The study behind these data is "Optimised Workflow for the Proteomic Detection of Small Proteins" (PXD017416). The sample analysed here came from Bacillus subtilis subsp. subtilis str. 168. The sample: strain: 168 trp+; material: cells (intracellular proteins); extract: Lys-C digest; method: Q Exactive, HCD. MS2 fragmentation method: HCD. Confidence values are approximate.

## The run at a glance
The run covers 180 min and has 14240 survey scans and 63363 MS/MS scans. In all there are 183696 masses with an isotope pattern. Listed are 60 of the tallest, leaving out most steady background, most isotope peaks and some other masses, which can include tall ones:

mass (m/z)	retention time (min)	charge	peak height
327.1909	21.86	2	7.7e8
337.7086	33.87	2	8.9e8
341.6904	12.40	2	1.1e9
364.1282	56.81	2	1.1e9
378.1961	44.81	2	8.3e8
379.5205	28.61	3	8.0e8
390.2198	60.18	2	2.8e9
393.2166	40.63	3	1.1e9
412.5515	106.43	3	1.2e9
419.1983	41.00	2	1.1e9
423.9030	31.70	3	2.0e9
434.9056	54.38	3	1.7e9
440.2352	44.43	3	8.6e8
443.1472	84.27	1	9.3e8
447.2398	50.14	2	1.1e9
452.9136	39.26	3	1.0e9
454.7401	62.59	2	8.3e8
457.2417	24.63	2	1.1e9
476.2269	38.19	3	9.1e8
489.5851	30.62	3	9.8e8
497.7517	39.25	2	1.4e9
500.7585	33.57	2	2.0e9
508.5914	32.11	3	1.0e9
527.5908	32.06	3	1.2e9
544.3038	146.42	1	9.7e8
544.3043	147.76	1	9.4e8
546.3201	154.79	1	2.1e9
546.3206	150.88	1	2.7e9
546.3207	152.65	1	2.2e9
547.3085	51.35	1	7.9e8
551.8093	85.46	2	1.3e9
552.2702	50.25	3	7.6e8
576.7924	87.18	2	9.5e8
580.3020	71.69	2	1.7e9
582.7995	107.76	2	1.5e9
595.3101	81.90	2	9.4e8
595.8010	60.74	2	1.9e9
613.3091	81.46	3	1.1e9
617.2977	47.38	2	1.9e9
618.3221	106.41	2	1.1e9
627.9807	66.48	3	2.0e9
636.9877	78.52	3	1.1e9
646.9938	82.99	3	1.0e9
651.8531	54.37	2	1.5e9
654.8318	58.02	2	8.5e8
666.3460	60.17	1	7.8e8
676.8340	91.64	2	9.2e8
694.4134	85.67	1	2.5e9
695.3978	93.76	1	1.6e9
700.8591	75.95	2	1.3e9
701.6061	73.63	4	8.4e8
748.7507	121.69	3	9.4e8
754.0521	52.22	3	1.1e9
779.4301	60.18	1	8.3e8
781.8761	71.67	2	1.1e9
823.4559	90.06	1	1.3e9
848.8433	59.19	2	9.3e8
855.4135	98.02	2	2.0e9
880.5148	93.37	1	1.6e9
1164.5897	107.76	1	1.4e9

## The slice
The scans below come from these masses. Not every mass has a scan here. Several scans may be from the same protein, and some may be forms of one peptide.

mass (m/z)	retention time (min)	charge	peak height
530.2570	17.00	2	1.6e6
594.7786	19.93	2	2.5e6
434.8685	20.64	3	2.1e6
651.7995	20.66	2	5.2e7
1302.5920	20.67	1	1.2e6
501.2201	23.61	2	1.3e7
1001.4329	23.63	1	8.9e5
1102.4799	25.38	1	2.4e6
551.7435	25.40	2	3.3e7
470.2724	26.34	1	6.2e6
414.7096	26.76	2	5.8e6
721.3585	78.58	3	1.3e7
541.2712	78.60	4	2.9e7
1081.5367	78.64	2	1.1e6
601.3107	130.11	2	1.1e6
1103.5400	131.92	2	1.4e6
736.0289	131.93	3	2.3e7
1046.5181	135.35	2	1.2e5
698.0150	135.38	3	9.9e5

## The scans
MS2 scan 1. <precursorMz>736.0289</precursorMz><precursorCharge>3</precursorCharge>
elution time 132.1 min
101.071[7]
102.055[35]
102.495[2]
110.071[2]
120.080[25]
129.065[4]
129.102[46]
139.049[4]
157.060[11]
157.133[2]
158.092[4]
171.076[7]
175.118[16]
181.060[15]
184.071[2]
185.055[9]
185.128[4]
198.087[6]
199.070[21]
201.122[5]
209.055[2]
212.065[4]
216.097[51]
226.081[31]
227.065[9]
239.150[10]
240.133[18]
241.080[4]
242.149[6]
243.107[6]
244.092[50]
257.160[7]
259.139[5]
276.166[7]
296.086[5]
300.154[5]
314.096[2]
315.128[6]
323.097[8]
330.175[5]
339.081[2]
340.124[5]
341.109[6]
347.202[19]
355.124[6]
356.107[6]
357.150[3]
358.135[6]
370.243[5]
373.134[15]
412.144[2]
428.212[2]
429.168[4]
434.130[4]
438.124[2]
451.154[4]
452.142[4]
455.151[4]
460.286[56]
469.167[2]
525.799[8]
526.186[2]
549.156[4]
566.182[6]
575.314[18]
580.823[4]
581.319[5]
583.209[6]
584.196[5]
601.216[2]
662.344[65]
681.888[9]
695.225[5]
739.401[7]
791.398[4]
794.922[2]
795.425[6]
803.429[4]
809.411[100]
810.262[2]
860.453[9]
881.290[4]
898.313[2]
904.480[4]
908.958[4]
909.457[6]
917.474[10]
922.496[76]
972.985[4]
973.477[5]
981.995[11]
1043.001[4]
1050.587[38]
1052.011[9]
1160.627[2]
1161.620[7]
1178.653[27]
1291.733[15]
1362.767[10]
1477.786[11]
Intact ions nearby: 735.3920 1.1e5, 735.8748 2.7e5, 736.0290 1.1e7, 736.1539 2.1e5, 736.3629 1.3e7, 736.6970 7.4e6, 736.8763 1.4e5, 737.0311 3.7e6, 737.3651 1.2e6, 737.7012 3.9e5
Fragment annotation:
y1 +R 175.118
y2 +T 276.166
y3 +A 347.202
y4 +I 460.286
y5 +D 575.314
y6 +S 662.344
y7 +F 809.411
y8 +L 922.496
y9 +K 1050.587
y9++ 525.799
y10 +Q 1178.653
y11 +L 1291.733
y12 +A 1362.767
y12++ 681.888
y13 +D 1477.786
y13++ 739.401
y14++ +Q 803.429
y15++ +N 860.453
y16++ +N 917.474
y17++ +E 981.995
b2 +NE 244.092
b3 +E 373.134
b5 +NN 601.216
y1-NH3 158.092
y2-NH3 259.139
y3-NH3 330.175
y7-H2O 791.398
y8-H2O 904.480
y10-H2O 1160.627
y10-NH3 1161.620
y10-H2O++ 580.823
y10-NH3++ 581.319
y14-NH3++ 794.922
y16-NH3++ 908.958
y17-H2O++ 972.985
y17-NH3++ 973.477
b2-H2O 226.081
b2-NH3 227.065
b3-H2O 355.124
b3-NH3 356.107
b4-H2O 469.167
b5-H2O 583.209
b5-NH3 584.196
b8-NH3 898.313
a2 216.097
internal-AL-CO 157.133
internal-AL 185.128
internal-LQ 242.149
internal-NQ 243.107
internal-QK 257.160
internal-DAL 300.154
internal-QDA 315.128
internal-ENN-H2O 340.124
internal-NNQ 357.150
internal-ENN 358.135
internal-LQK 370.243
internal-QDAL 428.212
internal-NQDA 429.168
immonium Q 101.071
immonium E 102.055
immonium F 120.080
y16-NH3++ iso1 909.457
Top hit: NEENNQDALQKLFSDIATR
Probability correct: 0.99

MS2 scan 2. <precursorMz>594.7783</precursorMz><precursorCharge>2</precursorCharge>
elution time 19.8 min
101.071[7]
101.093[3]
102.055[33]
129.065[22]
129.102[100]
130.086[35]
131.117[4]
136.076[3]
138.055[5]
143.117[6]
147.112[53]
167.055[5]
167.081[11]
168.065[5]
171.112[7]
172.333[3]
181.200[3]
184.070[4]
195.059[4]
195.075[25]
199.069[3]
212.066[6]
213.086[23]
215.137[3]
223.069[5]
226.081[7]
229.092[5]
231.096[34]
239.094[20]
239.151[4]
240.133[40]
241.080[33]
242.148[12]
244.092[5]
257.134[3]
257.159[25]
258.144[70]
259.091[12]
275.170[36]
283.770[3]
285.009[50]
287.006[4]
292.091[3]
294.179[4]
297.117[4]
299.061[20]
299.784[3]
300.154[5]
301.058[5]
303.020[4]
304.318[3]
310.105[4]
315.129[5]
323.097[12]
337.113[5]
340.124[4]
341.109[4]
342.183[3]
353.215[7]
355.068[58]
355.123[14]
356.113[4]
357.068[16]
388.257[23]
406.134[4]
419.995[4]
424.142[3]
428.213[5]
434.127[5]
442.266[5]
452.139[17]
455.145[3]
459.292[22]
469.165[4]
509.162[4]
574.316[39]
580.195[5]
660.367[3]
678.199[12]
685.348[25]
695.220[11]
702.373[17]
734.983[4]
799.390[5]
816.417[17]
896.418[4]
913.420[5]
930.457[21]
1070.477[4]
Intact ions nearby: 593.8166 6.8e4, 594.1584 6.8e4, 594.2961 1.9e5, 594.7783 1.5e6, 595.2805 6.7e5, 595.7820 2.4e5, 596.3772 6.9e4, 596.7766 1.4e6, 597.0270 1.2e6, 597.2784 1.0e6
Fragment annotation:
y1 +K 147.112
y2 +Q 275.170
y3 +L 388.257
y4 +A 459.292
y5 +D 574.316
y6 +Q 702.373
y7 +N 816.417
y8 +N 930.457
b2 +EE 259.091
y1-H2O 129.102
y1-NH3 130.086
y2-H2O 257.159
y2-NH3 258.144
y4-NH3 442.266
y6-NH3 685.348
y7-NH3 799.390
b2-H2O 241.080
b3-H2O 355.123
b4-H2O 469.165
a1 102.055
a2 231.096
internal-EN-H2O 226.081
internal-NN 229.092
internal-LQ 242.148
internal-EN 244.092
internal-DAL 300.154
internal-QDA 315.129
internal-QDAL 428.213
immonium Q 101.071
Top hit: EENNQDALQK
Probability correct: 0.99

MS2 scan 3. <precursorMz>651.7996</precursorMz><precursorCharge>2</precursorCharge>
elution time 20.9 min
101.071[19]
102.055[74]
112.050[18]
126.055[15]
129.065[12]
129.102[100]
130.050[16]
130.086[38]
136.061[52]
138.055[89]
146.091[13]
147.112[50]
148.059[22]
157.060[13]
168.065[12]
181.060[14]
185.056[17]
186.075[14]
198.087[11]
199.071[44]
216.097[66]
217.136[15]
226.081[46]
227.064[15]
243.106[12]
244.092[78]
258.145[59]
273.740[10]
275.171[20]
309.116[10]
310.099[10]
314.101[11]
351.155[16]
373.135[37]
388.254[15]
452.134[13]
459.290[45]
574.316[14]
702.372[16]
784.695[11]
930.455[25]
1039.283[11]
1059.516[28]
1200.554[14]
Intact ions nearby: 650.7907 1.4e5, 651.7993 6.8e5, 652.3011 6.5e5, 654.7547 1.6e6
Compared with scan 2, the neutral mass is about 114.04 Da heavier. Shared peaks include scan 2's y1, y2, y3, y4, y5, y6 and y8. Shifted by that mass: that scan's b2 to 373.135 (b3 here).
Fragment annotation:
y1 +K 147.112
y2 +Q 275.171
y3 +L 388.254
y4 +A 459.290
y5 +D 574.316
y6 +Q 702.372
y8 +NN 930.455
y9 +E 1059.516
b2 +NE 244.092
b3 +E 373.135
y1-H2O 129.102
y1-NH3 130.086
y2-NH3 258.145
b2-H2O 226.081
b2-NH3 227.064
a2 216.097
internal-NQ 243.106
immonium Q 101.071
immonium E 102.055
Top hit: NEENNQDALQK
Probability correct: 0.99

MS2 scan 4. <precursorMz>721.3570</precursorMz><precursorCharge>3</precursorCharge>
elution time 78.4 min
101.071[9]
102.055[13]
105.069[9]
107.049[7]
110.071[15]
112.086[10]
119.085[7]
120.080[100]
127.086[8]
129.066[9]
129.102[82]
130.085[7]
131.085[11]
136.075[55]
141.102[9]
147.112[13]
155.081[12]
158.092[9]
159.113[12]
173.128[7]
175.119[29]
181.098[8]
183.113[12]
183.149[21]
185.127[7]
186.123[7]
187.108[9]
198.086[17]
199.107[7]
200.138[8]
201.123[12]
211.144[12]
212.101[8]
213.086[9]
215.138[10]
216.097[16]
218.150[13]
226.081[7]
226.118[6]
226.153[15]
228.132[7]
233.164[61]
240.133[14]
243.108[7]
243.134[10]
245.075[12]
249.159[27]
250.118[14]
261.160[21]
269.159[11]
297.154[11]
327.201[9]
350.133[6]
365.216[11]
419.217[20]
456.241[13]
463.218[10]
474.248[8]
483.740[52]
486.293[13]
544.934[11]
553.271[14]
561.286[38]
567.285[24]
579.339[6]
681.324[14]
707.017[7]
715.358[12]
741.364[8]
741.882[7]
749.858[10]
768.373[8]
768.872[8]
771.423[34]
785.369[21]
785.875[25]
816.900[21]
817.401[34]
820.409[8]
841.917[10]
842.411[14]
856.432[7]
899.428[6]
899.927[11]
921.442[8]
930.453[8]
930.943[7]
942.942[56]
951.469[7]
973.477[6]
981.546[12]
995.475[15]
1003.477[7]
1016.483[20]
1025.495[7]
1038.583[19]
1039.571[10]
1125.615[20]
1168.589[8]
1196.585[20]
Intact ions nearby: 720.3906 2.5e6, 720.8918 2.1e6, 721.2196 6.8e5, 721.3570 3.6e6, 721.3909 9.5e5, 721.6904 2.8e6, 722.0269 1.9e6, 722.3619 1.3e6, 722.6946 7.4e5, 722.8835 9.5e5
Fragment annotation:
y1 +R 175.119
y5 553.271
y6 +Q 681.324
y7++ +R 419.217
y8++ +E 483.740
y16++ 951.469
b2 +LF 261.160
b4 +SD 463.218
b10 1196.585
b12++ +ER 741.364
y1-NH3 158.092
y7-NH3 820.409
y12-NH3++ 749.858
y13-NH3++ 785.369
y14-NH3++ 841.917
y15-NH3++ 899.428
y16-NH3++ 942.942
y17-NH3++ 1016.483
a2 233.164
a10 1168.589
p-H2O+++ 715.358
internal-QGG 243.108
internal-FSD 350.133
immonium Q 101.071
immonium E 102.055
immonium R-NH3 112.086
immonium F 120.080
immonium Y 136.075
y13-NH3++ iso1 785.875
y15-NH3++ iso1 899.927
Top hit: LFSDIATRYEERQGGYTR
Probability correct: 0.90

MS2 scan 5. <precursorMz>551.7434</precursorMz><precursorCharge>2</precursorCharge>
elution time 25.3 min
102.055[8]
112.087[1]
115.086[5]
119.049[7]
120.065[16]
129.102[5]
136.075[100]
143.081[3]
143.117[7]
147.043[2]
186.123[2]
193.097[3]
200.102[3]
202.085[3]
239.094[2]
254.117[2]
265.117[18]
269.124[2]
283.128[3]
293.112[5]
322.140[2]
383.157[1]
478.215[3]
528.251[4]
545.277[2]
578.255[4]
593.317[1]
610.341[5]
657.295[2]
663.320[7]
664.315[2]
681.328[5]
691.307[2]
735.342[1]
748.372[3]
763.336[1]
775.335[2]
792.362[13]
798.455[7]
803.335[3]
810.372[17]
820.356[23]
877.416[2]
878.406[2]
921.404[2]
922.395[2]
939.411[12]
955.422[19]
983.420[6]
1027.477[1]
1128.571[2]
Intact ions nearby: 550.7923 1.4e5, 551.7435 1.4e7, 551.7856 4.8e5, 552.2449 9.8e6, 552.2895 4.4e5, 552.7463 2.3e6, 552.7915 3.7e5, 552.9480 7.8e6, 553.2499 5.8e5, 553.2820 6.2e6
Fragment annotation:
y1 +T 120.065
y2 +Y 283.128
y6 681.328
y7 +E 810.372
y8 +E 939.411
b2 +YE 293.112
b4 +ER 578.255
b6 +QG 763.336
b7 +G 820.356
b8 +Y 983.420
y1-H2O 102.055
y3-H2O 322.140
y6-H2O 663.320
y7-H2O 792.362
y8-H2O 921.404
y8-NH3 922.395
b7-NH3 803.335
a2 265.117
a6 735.342
a8 955.422
immonium R-NH3 112.087
immonium Y 136.075
Top hit: YEERQGGYT
Probability correct: 0.99

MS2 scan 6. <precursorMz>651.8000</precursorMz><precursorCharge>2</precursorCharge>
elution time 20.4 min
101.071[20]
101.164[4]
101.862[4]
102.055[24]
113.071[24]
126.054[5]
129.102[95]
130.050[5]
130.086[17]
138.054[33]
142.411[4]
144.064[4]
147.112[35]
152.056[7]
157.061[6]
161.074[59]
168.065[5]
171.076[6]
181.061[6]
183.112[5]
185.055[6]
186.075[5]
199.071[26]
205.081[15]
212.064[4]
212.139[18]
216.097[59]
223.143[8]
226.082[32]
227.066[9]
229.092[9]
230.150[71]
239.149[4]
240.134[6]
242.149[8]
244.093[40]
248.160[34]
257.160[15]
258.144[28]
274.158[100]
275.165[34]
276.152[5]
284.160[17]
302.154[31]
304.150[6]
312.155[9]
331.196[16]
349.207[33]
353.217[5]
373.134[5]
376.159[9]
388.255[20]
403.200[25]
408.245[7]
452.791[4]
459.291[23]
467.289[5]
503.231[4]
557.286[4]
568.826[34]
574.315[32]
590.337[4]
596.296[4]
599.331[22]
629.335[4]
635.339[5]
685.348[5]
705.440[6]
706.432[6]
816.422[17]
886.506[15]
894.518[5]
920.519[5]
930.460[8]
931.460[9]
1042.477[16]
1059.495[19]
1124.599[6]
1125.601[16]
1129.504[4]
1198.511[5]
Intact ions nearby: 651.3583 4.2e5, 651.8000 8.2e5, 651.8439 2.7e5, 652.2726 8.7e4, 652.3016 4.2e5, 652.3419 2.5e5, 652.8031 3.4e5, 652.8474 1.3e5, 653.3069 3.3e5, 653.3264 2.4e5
The same precursor as scan 3. Shared peaks include scan 3's b2, b3, y1, y3, y4, y5, y8 and y9.
Fragment annotation:
y1 +K 147.112
y3 +LQ 388.255
y4 +A 459.291
y5 +D 574.315
y7 +NQ 816.422
y8 +N 930.460
y9 +E 1059.495
b2 +NE 244.093
b3 +E 373.134
y1-H2O 129.102
y1-NH3 130.086
y2-H2O 257.160
y2-NH3 258.144
y5-NH3 557.286
y6-NH3 685.348
y9-NH3 1042.477
b2-H2O 226.082
b2-NH3 227.066
a2 216.097
immonium Q 101.071
immonium E 102.055
y8 iso1 931.460
Top hit: NEENNQDALQK
Probability correct: 0.99

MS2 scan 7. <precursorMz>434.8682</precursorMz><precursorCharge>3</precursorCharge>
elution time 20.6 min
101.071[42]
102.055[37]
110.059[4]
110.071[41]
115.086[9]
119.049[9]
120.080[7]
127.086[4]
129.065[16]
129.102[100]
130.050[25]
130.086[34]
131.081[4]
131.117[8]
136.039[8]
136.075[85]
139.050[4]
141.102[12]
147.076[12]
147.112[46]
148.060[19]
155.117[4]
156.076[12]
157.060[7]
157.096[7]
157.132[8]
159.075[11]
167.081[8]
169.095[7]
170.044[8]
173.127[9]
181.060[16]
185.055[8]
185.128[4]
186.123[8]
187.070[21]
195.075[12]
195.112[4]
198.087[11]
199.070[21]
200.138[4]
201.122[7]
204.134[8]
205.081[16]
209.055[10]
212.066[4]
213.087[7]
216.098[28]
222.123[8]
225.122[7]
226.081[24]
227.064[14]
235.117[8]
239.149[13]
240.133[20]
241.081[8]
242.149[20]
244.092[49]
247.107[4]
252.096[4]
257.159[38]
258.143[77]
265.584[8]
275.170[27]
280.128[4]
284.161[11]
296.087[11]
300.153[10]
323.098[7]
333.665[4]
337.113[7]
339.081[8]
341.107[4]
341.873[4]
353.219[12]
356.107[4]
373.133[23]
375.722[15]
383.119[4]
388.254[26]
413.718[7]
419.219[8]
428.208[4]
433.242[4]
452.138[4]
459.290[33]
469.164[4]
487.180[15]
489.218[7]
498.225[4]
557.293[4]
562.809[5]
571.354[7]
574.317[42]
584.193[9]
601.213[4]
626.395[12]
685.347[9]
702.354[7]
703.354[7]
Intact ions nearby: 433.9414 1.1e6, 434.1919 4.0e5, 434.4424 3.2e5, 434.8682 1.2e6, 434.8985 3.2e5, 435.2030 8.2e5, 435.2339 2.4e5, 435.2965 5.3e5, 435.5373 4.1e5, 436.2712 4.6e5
Same neutral mass as scan 3, at another charge and at about the same time. The peaks in common include that scan's b2, b3, y1, y2, y3, y4 and y5.
Fragment annotation:
y1 +K 147.112
y2 +Q 275.170
y3 +L 388.254
y4 +A 459.290
y5 +D 574.317
b2 +NE 244.092
b3 +E 373.133
b4 +N 487.180
b5 +N 601.213
y1-H2O 129.102
y1-NH3 130.086
y2-H2O 257.159
y2-NH3 258.143
y5-NH3 557.293
y6-NH3 685.347
b2-H2O 226.081
b2-NH3 227.064
b3-NH3 356.107
b4-H2O 469.164
b5-NH3 584.193
a2 216.098
internal-DAL 300.153
immonium Q 101.071
immonium E 102.055
Top hit: NEENNQDALQK
Probability correct: 0.99

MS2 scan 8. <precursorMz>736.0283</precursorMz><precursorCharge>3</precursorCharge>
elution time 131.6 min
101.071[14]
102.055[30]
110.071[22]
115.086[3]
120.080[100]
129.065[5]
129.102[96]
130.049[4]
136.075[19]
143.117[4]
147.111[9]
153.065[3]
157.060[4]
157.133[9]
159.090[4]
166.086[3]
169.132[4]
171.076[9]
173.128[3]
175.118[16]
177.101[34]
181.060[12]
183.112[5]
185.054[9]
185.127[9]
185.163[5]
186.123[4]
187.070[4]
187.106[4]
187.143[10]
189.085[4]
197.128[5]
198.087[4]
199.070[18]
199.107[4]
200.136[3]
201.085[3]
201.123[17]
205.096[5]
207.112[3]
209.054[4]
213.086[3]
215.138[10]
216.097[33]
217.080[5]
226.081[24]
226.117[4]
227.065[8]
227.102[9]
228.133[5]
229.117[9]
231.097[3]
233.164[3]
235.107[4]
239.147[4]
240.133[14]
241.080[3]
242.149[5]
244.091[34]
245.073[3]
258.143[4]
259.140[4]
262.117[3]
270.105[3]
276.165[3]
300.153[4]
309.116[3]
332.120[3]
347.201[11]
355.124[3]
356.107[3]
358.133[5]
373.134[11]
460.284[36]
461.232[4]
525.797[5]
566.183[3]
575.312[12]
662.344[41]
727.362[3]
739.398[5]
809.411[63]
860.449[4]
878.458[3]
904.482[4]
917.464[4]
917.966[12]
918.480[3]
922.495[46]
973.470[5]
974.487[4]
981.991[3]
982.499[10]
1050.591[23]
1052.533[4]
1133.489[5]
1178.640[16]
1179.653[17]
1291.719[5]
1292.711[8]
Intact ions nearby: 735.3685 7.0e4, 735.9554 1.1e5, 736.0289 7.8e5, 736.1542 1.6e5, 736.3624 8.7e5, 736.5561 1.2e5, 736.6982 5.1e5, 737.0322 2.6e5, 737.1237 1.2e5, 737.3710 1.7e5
Same precursor as scan 1. Shared peaks include scan 1's y9, y9++, y10, y11, y13++, y15++, y16++ and y17++.
Fragment annotation:
y1 +R 175.118
y2 +T 276.165
y3 +A 347.201
y4 +I 460.284
y5 +D 575.312
y6 +S 662.344
y7 +F 809.411
y8 +L 922.495
y9 +K 1050.591
y9++ 525.797
y10 +Q 1178.640
y11 +L 1291.719
y13++ +DA 739.398
y15++ +NQ 860.449
y16++ +N 917.464
y17++ +E 981.991
b2 +NE 244.091
b3 +E 373.134
y2-NH3 259.140
y8-H2O 904.482
y17-NH3++ 973.470
b2-H2O 226.081
b2-NH3 227.065
b3-H2O 355.124
b3-NH3 356.107
a2 216.097
internal-AL-CO 157.133
internal-AL 185.127
internal-DA 187.070
internal-DI-CO 201.123
internal-FS-CO 207.112
internal-DI 229.117
internal-FS 235.107
internal-LQ 242.149
internal-DAL 300.153
internal-ENN 358.133
immonium Q 101.071
immonium E 102.055
immonium F 120.080
y10 iso1 1179.653
Top hit: NEENNQDALQKLFSDIATR
Probability correct: 0.99

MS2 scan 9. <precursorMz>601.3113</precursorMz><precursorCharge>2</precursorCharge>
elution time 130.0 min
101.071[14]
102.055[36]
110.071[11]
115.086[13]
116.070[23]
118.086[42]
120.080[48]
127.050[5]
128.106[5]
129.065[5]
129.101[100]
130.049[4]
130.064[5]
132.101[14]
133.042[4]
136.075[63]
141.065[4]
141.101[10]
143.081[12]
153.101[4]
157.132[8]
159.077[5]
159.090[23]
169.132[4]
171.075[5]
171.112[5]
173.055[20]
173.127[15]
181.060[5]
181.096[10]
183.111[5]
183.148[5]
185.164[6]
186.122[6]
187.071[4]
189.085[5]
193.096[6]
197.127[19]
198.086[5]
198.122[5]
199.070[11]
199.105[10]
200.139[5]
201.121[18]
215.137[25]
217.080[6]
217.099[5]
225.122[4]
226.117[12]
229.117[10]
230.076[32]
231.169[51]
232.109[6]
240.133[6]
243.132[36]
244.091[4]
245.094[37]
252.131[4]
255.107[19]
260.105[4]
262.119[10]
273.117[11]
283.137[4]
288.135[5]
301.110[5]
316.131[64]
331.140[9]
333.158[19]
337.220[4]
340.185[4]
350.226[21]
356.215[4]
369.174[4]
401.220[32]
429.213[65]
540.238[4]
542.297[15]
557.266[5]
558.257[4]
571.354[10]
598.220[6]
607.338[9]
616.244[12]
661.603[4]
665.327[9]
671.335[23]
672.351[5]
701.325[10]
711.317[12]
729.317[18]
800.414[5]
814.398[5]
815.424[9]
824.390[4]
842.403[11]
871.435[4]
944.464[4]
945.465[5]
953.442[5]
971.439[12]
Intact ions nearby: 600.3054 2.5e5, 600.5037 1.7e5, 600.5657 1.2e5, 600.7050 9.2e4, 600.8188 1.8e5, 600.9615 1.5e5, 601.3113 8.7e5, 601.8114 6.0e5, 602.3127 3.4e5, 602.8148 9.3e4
Fragment annotation:
y1 +V 118.086
y2 +L 231.169
b2 +GD 173.055
b3 +G 230.076
b4 +A 301.110
b7 +PM(+15.99)A 616.244
b8 +I 729.317
b9 +I 842.403
b10 +E 971.439
b7-H2O 598.220
b8-H2O 711.317
b9-H2O 824.390
b10-H2O 953.442
a4 273.117
a8 701.325
immonium E 102.055
Top hit: GDGAPM(+15.99)AIIELV
Probability correct: 0.98

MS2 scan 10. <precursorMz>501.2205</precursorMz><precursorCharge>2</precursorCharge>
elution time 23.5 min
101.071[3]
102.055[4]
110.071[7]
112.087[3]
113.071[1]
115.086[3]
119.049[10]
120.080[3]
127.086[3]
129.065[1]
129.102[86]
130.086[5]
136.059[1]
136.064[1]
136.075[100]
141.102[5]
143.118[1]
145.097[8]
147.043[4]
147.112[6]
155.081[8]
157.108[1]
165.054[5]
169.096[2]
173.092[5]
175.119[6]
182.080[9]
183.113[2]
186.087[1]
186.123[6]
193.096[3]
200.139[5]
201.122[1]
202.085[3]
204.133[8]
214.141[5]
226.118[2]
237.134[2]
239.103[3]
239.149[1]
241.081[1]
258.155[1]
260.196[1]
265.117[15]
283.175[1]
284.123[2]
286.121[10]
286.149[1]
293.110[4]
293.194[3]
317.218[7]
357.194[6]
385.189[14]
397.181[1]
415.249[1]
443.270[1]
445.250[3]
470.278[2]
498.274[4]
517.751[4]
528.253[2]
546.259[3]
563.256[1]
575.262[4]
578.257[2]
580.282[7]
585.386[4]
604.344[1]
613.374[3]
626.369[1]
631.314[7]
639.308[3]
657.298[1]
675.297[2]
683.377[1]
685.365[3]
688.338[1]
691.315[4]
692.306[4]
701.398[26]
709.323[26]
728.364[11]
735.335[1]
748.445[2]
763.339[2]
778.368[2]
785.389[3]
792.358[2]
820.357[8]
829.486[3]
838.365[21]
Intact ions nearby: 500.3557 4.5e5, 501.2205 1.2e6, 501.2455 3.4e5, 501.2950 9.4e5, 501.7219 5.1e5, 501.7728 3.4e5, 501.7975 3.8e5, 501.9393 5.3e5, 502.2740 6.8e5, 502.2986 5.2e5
Compared with scan 5, this peptide measures about 101.05 Da lighter. Recurring here: that scan's b2, b4, b6 and b7. Shifted by that mass: scan 5's y2 to 182.080 (y1 here), y6 to 580.282 (y5 here), y7 to 709.323 (y6 here), y8 to 838.365 (y7 here).
Fragment annotation:
y1 +Y 182.080
y2 +G 239.103
y5 +RQG 580.282
y6 +E 709.323
y7 +E 838.365
b2 +YE 293.110
b4 +ER 578.257
b6 +QG 763.339
b7 +G 820.357
y5-NH3 563.256
y6-H2O 691.315
y6-NH3 692.306
a2 265.117
a6 735.335
a7 792.358
immonium Q 101.071
immonium E 102.055
immonium R-NH3 112.087
immonium Y 136.075
Top hit: YEERQGGY
Probability correct: 0.99

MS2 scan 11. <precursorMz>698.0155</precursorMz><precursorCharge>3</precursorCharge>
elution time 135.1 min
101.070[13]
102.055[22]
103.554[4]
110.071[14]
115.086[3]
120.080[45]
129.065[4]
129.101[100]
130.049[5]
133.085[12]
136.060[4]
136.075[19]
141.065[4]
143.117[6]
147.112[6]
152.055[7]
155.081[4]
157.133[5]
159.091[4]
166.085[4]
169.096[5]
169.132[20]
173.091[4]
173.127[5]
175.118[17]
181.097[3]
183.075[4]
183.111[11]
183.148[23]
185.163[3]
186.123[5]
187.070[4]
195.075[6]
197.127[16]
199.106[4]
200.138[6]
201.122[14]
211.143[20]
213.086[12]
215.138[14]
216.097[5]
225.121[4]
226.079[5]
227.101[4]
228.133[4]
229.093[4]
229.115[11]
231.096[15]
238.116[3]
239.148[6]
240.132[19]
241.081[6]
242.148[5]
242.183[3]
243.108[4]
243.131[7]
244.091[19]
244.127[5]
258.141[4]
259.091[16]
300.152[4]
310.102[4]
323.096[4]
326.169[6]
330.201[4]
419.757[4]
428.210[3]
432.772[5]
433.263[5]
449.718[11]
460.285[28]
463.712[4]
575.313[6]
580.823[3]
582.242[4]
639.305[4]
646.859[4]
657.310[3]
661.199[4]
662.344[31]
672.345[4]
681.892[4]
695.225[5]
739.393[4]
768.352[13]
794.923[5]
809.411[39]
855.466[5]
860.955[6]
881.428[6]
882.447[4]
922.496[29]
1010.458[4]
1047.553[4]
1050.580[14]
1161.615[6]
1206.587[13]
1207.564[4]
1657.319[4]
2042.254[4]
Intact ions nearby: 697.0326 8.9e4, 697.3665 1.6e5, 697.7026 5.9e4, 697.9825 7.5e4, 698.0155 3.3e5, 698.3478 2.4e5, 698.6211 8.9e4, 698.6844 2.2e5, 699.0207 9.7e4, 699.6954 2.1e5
Relative to scan 8, the neutral mass is about 114.04 Da lighter. The peaks in common include that scan's y1, y4, y5, y6, y7, y8, y9 and y13++. Shifted by that mass: that scan's b3 to 259.091 (b2 here).
Fragment annotation:
y1 +R 175.118
y4 +IAT 460.285
y5 +D 575.313
y6 +S 662.344
y7 +F 809.411
y8 +L 922.496
y9 +K 1050.580
y12++ +ALQ 681.892
y13++ +D 739.393
b2 +EE 259.091
y10-NH3 1161.615
y10-H2O++ 580.823
y14-NH3++ 794.923
b2-H2O 241.081
a1 102.055
a2 231.096
internal-DAL 300.152
internal-QDAL 428.210
immonium Q 101.070
immonium F 120.080
Top hit: EENNQDALQKLFSDIATR
Probability correct: 0.99

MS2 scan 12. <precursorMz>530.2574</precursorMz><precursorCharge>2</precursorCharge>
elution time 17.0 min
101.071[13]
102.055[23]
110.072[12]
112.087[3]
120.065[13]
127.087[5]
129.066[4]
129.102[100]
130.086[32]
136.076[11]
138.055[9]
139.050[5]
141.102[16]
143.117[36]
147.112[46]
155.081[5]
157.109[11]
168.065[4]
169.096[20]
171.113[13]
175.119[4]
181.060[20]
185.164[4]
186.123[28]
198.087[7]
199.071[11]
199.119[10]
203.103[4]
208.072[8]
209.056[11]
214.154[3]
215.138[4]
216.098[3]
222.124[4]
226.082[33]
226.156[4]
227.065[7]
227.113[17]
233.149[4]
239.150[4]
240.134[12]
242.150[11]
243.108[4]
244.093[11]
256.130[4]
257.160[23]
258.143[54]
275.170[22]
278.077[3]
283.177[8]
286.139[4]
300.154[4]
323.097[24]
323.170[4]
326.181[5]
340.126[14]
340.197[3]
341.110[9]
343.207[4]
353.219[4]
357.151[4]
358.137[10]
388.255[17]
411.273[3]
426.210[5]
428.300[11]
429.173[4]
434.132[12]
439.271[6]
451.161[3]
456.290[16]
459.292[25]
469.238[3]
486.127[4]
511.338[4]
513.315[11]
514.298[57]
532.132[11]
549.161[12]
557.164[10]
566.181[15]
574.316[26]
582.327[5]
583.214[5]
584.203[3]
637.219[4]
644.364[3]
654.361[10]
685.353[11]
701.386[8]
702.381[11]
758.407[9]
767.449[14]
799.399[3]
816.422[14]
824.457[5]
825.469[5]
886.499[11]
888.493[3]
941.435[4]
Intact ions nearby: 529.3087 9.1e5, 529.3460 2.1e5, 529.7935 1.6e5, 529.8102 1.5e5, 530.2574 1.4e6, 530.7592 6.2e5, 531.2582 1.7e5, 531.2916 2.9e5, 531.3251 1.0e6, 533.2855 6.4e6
Against scan 2, this peptide measures about 129.04 Da lighter. Recurring here: that scan's y1, y2, y3, y4, y5, y6 and y7.
Fragment annotation:
y1 +K 147.112
y2 +Q 275.170
y3 +L 388.255
y4 +A 459.292
y5 +D 574.316
y6 +Q 702.381
y7 +N 816.422
b2 +EN 244.093
b3 +N 358.137
y1-H2O 129.102
y1-NH3 130.086
y2-H2O 257.160
y2-NH3 258.143
y6-NH3 685.353
y7-NH3 799.399
b2-H2O 226.082
b2-NH3 227.065
b3-H2O 340.126
b3-NH3 341.110
b5-H2O 583.214
b5-NH3 584.203
a1 102.055
a2 216.098
internal-DAL 300.154
internal-NNQ 357.151
internal-NQDA 429.173
immonium Q 101.071
Top hit: ENNQDALQK
Probability correct: 0.99

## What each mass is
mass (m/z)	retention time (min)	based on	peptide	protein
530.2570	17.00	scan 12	ENNQDALQK	rplQ
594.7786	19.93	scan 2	EENNQDALQK	rplQ
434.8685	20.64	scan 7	NEENNQDALQK	rplQ
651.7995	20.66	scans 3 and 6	NEENNQDALQK	rplQ
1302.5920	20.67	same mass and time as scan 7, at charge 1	NEENNQDALQK	rplQ
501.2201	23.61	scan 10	YEERQGGY	rplQ
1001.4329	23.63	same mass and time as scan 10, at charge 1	YEERQGGY	rplQ
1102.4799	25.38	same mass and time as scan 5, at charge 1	YEERQGGYT	rplQ
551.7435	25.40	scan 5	YEERQGGYT	rplQ
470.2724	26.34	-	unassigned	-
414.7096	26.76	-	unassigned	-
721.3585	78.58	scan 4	LFSDIATRYEERQGGYTR	rplQ
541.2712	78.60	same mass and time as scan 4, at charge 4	LFSDIATRYEERQGGYTR	rplQ
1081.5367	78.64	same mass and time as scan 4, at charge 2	LFSDIATRYEERQGGYTR	rplQ
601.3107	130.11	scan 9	GDGAPM(+15.99)AIIELV	rplQ
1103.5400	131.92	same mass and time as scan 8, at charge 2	NEENNQDALQKLFSDIATR	rplQ
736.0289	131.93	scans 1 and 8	NEENNQDALQKLFSDIATR	rplQ
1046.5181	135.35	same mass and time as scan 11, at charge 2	EENNQDALQKLFSDIATR	rplQ
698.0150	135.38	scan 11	EENNQDALQKLFSDIATR	rplQ

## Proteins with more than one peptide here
- Scans 1, 2, 3, 4, 5, 6, 7, 8, 9, 10, 11 and 12: 9 peptides of Large ribosomal subunit protein bL17 (rplQ, P20277). These scans cover residues 72-100 and 109-120 of its 120 residues.